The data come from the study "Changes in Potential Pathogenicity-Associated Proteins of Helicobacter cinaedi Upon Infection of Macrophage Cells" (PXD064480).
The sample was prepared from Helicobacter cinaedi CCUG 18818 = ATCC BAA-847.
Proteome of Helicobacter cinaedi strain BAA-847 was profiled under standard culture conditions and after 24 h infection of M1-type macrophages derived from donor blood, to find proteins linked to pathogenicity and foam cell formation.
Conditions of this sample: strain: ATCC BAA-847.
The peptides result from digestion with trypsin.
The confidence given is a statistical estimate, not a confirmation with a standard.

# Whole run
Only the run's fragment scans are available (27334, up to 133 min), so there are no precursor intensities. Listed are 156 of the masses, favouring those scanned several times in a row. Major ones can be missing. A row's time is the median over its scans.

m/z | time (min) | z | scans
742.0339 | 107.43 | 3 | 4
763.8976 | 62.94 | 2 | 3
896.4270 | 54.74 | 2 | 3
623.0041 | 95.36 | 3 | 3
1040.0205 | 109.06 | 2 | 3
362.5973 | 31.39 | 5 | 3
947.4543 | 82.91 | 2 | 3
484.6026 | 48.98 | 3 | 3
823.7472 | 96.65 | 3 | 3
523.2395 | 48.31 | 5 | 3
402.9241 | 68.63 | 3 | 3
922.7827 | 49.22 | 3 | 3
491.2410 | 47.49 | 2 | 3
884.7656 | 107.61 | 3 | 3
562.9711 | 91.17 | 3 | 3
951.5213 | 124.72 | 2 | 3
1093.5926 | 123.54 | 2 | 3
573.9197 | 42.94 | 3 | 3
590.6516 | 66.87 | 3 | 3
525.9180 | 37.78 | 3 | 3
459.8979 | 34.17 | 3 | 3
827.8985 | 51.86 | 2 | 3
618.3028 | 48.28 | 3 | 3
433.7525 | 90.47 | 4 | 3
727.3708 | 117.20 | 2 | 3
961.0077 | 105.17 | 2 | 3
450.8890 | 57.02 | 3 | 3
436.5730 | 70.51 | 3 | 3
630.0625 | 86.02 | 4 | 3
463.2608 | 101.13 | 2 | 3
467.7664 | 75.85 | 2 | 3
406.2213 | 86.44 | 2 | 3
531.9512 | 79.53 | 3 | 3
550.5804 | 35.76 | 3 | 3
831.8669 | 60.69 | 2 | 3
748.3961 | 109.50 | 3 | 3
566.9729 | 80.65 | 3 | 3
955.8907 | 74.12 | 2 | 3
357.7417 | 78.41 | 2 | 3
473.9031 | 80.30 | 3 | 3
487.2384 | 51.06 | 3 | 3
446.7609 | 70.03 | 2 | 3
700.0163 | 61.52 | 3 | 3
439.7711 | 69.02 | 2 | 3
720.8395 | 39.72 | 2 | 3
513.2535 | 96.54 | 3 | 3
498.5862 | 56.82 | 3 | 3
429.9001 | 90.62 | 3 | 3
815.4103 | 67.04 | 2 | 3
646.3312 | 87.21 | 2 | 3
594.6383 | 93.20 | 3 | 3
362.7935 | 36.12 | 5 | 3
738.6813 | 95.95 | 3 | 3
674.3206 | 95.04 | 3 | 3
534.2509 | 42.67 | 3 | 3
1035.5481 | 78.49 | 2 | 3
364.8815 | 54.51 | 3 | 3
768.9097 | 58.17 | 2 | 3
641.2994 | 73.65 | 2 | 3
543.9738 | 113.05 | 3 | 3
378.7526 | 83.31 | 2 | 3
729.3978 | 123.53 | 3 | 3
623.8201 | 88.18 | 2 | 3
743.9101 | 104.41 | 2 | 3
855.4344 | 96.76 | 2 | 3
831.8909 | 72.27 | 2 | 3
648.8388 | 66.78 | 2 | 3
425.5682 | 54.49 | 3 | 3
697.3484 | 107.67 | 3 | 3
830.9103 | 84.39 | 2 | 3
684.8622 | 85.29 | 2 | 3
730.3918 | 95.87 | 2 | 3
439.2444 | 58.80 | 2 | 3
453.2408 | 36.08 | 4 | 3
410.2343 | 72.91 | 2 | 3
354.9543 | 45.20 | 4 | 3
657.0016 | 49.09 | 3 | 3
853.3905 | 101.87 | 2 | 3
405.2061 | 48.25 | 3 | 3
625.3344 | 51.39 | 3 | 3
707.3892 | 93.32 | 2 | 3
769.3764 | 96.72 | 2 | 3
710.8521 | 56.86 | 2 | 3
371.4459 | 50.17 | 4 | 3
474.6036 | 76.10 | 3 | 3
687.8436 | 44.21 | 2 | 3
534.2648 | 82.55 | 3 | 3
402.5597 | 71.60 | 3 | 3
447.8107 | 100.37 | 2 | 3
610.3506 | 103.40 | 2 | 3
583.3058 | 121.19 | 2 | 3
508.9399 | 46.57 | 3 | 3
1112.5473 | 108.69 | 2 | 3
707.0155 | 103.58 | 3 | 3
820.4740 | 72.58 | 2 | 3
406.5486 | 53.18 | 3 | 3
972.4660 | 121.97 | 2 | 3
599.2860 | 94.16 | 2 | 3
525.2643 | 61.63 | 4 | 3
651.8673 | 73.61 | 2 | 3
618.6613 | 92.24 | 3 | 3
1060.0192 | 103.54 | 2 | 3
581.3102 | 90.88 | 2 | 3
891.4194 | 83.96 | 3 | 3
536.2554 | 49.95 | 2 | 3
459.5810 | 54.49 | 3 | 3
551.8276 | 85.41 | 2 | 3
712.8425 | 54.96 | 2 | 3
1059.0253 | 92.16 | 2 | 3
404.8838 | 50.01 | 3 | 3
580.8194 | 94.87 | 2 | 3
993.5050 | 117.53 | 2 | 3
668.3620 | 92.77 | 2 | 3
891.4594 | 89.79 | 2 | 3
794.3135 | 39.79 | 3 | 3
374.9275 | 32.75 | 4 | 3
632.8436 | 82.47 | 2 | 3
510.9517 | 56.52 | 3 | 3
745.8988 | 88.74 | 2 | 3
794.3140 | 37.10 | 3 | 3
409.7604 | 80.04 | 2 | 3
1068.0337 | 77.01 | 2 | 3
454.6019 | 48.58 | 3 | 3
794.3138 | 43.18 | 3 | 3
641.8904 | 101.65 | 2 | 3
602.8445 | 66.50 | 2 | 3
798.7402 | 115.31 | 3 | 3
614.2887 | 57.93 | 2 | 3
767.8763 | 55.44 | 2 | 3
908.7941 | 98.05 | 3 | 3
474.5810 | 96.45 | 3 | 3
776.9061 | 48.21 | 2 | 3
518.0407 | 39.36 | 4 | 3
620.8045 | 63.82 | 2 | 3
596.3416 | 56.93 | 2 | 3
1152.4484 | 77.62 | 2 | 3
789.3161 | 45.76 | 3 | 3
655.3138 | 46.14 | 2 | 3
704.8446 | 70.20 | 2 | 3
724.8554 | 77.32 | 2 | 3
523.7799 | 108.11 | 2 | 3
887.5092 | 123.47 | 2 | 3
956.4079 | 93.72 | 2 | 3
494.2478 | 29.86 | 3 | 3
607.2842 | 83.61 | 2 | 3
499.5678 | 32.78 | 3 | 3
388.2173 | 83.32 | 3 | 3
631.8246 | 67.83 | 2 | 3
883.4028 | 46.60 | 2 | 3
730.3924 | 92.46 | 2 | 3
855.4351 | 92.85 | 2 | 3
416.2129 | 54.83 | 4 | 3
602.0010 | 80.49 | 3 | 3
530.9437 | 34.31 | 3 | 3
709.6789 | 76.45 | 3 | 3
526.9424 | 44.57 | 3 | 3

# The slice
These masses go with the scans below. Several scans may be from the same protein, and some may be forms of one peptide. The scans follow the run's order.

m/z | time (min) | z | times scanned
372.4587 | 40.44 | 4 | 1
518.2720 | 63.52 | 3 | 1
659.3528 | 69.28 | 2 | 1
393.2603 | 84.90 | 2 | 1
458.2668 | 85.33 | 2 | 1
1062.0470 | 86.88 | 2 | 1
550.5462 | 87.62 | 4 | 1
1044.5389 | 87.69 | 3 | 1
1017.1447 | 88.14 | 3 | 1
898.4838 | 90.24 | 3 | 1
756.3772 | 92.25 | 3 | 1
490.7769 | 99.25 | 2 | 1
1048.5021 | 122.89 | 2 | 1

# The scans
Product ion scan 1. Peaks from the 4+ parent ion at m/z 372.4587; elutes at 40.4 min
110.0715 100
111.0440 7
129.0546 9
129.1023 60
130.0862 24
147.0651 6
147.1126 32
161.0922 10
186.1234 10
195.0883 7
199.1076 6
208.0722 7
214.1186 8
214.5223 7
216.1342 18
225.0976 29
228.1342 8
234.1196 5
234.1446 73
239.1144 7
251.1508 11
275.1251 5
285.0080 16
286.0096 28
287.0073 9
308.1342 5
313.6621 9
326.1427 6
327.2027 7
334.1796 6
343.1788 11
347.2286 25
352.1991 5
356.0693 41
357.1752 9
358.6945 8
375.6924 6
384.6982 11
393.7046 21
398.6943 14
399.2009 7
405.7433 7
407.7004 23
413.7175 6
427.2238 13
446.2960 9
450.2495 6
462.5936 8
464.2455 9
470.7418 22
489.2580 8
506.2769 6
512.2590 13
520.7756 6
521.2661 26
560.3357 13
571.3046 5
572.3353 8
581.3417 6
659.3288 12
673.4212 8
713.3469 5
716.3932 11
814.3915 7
Ranked matches: {"TSHHTLHLNVISK": "high"}
Assigned peaks:
* 147.1126 = y1
* 234.1446 = y2
* 347.2286 = y3
* 446.2960 = y4
* 560.3357 = y5
* 673.4212 = y6
* 405.7433 = y7^2
* 581.3417 = y10^2
* 462.5936 = y12^3
* 326.1427 = b3
* 814.3915 = b7
* 407.7004 = b7^2
* 464.2455 = b8^2
* 521.2661 = b9^2
* 129.1023 = y1-H2O
* 130.0862 = y1-NH3
* 216.1342 = y2-H2O
* 572.3353 = y10-H2O^2
* 308.1342 = b3-H2O
* 659.3288 = b6-H2O
* 398.6943 = b7-H2O^2
* 512.2590 = b9-H2O^2
* 161.0922 = a2
* 186.1234 = internal NV-CO
* 214.1186 = internal NV
* 225.0976 = internal SH
* 228.1342 = internal LN
* 239.1144 = internal HT
* 251.1508 = internal LH
* 275.1251 = internal HH
* 327.2027 = internal LNV
* 352.1991 = internal HTL
* 489.2580 = internal HHTL
* 110.0715 = imm(H)

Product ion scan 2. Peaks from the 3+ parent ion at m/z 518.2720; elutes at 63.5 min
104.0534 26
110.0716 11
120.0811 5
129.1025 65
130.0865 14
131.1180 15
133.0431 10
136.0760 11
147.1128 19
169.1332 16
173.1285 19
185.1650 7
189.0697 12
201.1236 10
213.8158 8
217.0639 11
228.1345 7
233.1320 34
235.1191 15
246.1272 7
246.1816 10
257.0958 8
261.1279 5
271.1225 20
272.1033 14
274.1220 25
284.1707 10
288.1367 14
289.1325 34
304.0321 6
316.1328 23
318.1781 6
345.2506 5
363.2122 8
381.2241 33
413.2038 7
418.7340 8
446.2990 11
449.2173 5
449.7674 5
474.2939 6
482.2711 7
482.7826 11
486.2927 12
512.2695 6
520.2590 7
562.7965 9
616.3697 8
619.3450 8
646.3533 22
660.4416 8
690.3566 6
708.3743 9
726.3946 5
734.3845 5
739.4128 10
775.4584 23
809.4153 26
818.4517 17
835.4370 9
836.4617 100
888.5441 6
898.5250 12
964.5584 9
Ranked matches: unidentified

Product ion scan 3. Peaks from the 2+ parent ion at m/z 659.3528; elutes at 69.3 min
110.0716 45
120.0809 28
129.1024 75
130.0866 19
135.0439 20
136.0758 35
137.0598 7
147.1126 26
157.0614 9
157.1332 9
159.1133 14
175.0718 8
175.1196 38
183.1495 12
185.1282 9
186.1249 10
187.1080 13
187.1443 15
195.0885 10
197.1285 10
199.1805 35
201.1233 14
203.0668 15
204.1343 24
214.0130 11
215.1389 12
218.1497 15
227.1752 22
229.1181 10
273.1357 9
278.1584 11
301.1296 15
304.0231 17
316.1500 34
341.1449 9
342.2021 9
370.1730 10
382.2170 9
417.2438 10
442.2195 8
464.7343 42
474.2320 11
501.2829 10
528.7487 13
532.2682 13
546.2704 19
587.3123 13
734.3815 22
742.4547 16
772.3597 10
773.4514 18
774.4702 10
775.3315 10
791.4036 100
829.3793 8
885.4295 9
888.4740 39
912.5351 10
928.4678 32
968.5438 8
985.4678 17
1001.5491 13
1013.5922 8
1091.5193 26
Ranked matches: {"ILYHGFISPDR": "high"}
Assigned peaks:
* 175.1196 = y1
* 474.2320 = y4
* 587.3123 = y5
* 734.3815 = y6
* 791.4036 = y7
* 928.4678 = y8
* 464.7343 = y8^2
* 1091.5193 = y9
* 546.2704 = y9^2
* 227.1752 = b2
* 370.1730 = y3-NH3
* 199.1805 = a2
* 195.0885 = internal HG
* 201.1233 = internal IS
* 273.1357 = internal YH-CO
* 301.1296 = internal YH
* 110.0716 = imm(H)
* 120.0809 = imm(F)
* 136.0758 = imm(Y)

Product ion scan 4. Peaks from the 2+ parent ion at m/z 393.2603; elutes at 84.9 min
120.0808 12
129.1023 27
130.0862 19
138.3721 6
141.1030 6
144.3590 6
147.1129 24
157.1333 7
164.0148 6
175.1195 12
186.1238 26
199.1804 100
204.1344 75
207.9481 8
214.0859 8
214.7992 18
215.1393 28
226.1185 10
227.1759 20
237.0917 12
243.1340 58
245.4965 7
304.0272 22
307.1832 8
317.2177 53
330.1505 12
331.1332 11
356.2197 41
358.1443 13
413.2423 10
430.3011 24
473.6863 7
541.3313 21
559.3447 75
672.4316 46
Ranked matches: {"LLELLGK": "high"}
Assigned peaks:
* 147.1129 = y1
* 204.1344 = y2
* 317.2177 = y3
* 430.3011 = y4
* 559.3447 = y5
* 672.4316 = y6
* 227.1759 = b2
* 356.2197 = b3
* 129.1023 = y1-H2O
* 130.0862 = y1-NH3
* 186.1238 = y2-H2O
* 541.3313 = y5-H2O
* 199.1804 = a2
* 215.1393 = internal LE-CO
* 243.1340 = internal LE
* 413.2423 = internal ELLG

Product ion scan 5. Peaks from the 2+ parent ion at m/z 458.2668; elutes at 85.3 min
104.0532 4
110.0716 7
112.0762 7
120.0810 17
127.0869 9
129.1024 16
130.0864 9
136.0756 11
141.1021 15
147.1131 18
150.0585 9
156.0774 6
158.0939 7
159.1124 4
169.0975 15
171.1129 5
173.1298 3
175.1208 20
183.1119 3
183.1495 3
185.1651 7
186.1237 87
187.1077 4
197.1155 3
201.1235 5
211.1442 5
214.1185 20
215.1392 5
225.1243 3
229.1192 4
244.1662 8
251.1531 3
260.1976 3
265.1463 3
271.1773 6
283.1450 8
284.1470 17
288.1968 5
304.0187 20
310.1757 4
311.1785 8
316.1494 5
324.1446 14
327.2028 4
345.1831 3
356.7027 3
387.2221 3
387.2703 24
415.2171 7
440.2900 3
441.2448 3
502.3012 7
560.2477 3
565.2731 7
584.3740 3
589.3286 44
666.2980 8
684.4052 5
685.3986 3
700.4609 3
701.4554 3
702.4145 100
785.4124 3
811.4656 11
Ranked matches: {"NVLSDVLR": "high"}
Assigned peaks:
* 175.1208 = y1
* 387.2703 = y3
* 502.3012 = y4
* 589.3286 = y5
* 702.4145 = y6
* 214.1185 = b2
* 327.2028 = b3
* 158.0939 = y1-NH3
* 271.1773 = y2-NH3
* 684.4052 = y6-H2O
* 685.3986 = y6-NH3
* 310.1757 = b3-NH3
* 186.1237 = a2
* 173.1298 = internal LS-CO
* 183.1119 = internal LS-H2O
* 201.1235 = internal LS
* 316.1494 = internal LSD
* 415.2171 = internal VLSD

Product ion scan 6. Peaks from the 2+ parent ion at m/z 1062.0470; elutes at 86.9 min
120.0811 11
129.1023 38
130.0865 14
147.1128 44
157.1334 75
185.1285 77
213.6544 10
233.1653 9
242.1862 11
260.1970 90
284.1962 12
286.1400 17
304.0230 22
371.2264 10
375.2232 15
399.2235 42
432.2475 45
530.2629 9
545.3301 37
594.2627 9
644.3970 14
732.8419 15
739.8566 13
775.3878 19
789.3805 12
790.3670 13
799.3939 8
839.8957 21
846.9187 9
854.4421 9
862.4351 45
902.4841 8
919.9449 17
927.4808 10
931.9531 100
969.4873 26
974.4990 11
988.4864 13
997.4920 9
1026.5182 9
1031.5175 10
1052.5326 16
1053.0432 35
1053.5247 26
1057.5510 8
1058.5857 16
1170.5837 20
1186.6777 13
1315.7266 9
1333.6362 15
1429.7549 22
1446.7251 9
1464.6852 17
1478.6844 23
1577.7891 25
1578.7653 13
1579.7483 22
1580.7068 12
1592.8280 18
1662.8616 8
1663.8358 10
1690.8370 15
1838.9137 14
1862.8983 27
Ranked matches: no confident match

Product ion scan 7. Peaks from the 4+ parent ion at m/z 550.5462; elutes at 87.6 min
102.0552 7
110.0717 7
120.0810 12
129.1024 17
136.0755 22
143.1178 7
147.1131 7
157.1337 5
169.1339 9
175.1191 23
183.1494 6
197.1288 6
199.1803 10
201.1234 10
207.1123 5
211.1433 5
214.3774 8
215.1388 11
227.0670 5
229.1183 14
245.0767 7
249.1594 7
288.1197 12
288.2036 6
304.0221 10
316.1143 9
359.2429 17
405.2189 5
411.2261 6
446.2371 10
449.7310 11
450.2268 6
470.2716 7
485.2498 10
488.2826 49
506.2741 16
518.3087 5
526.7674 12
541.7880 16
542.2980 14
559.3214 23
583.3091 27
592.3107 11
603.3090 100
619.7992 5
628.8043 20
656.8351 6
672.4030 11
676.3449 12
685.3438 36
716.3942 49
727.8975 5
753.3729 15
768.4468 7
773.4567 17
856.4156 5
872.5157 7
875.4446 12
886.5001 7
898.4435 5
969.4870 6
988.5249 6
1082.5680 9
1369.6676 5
Ranked matches: not identified

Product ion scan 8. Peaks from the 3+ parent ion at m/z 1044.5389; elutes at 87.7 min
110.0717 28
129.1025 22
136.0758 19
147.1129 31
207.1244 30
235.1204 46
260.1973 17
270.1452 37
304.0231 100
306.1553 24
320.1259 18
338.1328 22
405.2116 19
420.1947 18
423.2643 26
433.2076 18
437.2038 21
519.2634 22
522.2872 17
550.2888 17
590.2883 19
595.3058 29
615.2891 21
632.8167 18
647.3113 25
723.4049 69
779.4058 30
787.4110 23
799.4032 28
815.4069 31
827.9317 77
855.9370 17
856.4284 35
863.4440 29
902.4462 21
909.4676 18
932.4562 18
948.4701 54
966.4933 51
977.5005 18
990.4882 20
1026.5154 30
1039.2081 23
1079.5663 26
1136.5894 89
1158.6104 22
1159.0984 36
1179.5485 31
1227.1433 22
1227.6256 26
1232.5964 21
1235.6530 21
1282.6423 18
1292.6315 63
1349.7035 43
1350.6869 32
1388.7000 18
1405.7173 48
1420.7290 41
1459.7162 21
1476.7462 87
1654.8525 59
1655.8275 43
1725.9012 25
Ranked matches: no confident match

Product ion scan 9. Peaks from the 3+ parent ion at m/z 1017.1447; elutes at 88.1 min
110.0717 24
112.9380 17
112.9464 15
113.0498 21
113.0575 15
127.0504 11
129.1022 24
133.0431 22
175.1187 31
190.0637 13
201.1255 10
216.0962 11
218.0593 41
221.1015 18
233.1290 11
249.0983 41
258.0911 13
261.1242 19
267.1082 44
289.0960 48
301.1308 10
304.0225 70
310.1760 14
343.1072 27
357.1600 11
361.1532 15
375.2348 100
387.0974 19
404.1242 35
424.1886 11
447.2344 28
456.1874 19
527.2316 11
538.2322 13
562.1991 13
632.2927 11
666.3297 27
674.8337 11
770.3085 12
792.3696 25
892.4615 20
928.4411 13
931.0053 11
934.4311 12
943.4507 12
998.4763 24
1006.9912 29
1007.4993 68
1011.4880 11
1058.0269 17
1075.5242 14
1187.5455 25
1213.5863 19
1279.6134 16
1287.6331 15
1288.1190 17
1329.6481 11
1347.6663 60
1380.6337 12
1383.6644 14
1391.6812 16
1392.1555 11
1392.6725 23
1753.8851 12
Ranked matches: unknown

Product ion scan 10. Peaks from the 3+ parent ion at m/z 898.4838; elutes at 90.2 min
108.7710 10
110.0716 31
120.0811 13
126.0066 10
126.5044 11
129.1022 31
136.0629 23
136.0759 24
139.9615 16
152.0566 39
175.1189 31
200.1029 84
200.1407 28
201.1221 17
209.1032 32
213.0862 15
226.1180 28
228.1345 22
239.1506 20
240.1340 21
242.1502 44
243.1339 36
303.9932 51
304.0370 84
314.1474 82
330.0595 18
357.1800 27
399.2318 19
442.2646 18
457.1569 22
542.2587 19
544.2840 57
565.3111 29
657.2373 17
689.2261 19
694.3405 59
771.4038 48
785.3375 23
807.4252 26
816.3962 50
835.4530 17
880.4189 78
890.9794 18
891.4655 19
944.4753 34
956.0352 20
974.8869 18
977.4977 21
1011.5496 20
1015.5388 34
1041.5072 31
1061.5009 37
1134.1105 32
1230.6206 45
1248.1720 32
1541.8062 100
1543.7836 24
Ranked matches: {"AQNIDIQIQKPTISQAHIELYNR": "high"}
Assigned peaks:
* 175.1189 = y1
* 565.3111 = y4
* 694.3405 = y5
* 807.4252 = y6
* 1015.5388 = y8
* 1230.6206 = y10
* 1541.8062 = y13
* 771.4038 = y13^2
* 835.4530 = y14^2
* 956.0352 = y16^2
* 1134.1105 = y19^2
* 200.1029 = b2
* 314.1474 = b3
* 542.2587 = b5
* 890.9794 = y15-NH3^2
* 1011.5496 = y17-NH3^2
* 110.0716 = imm(H)
* 136.0759 = imm(Y)

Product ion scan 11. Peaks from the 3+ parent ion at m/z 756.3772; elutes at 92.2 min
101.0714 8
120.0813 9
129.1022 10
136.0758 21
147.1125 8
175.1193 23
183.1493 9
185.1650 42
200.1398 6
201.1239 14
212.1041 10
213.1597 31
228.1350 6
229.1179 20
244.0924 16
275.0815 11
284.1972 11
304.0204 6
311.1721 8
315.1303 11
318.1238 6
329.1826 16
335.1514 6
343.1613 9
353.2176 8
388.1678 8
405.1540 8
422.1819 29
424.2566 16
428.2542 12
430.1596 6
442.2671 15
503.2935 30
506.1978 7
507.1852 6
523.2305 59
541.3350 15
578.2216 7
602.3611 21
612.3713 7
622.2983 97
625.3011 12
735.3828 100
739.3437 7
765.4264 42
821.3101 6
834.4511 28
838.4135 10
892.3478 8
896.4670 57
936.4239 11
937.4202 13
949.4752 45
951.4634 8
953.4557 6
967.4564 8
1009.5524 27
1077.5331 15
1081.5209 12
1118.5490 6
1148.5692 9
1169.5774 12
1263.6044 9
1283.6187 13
Ranked matches: no reliable match

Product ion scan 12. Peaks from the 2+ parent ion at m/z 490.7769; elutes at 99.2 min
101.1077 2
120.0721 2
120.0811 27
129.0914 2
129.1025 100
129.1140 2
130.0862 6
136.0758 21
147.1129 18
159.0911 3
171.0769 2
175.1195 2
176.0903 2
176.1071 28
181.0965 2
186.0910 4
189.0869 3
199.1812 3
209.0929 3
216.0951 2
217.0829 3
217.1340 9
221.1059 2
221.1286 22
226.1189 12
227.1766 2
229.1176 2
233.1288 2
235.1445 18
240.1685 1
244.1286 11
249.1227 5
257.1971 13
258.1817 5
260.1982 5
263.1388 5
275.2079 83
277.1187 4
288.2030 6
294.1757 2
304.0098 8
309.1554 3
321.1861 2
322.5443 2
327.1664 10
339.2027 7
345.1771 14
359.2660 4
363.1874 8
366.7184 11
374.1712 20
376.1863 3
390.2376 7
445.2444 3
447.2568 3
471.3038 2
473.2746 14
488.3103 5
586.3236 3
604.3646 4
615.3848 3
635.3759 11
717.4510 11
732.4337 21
Ranked matches: {"FTPFEVLK": "high"}
Assigned peaks:
* 147.1129 = y1
* 260.1982 = y2
* 359.2660 = y3
* 488.3103 = y4
* 635.3759 = y5
* 732.4337 = y6
* 366.7184 = y6^2
* 249.1227 = b2
* 129.1025 = y1-H2O
* 130.0862 = y1-NH3
* 221.1286 = a2
* 374.1712 = internal PFE
* 376.1863 = internal FEV
* 586.3236 = internal PFEVL
* 101.1077 = imm(K)
* 120.0811 = imm(F)

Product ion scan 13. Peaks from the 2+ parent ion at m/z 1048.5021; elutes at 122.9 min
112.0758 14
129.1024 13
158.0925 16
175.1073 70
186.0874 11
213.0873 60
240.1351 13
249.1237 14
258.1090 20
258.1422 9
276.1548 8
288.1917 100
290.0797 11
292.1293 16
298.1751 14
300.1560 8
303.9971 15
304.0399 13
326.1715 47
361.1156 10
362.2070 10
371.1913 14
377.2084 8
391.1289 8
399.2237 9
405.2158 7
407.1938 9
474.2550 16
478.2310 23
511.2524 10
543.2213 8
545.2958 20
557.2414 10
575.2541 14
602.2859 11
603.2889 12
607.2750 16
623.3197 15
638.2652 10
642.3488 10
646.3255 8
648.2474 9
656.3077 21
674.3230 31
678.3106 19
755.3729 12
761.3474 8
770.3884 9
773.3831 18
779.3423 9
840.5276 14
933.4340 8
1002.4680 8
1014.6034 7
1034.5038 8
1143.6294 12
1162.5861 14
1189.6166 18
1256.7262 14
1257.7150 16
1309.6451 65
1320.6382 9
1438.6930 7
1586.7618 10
Ranked matches: {"NAPDIFEPPIWEFYTKE": "fairly high"}
Assigned peaks:
* 276.1548 = y2
* 377.2084 = y3
* 1002.4680 = y7
* 1309.6451 = y10
* 1438.6930 = y11
* 186.0874 = b2
* 511.2524 = b5
* 258.1422 = y2-H2O
* 646.3255 = y10-H2O^2
* 158.0925 = a2

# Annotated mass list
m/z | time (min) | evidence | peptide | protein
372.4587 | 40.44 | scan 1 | TSHHTLHLNVISK | Capsular biosynthesis protein (A0AAI8MLC7)
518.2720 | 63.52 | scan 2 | unknown | -
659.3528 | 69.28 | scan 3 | ILYHGFISPDR | Capsular biosynthesis protein (A0AAI8MLC7)
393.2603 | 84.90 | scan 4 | LLELLGK | Capsular biosynthesis protein (A0AAI8MLC7)
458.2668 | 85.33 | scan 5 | NVLSDVLR | Capsular biosynthesis protein (A0AAI8MLC7)
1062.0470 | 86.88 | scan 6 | unknown | -
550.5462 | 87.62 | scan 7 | unknown | -
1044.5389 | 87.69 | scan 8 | unknown | -
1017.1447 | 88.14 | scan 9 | unknown | -
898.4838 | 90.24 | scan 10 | AQNIDIQIQKPTISQAHIELYNR | bpt
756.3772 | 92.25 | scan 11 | unknown | -
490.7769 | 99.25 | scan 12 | FTPFEVLK | bpt
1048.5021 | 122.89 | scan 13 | NAPDIFEPPIWEFYTKE | bpt

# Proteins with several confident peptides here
- Scans 1, 3, 4 and 5: 4 peptides of Capsular biosynthesis protein (HCBAA847_0383, A0AAI8MLC7). These scans cover residues 22-28, 32-44, 218-228 and 388-395 of its 399 residues.
- Scans 10, 12 and 13: 3 peptides of Aspartate/glutamate leucyltransferase (bpt, A0AAI8MN05). These scans cover residues 85-107 and 218-242 of its 242 residues.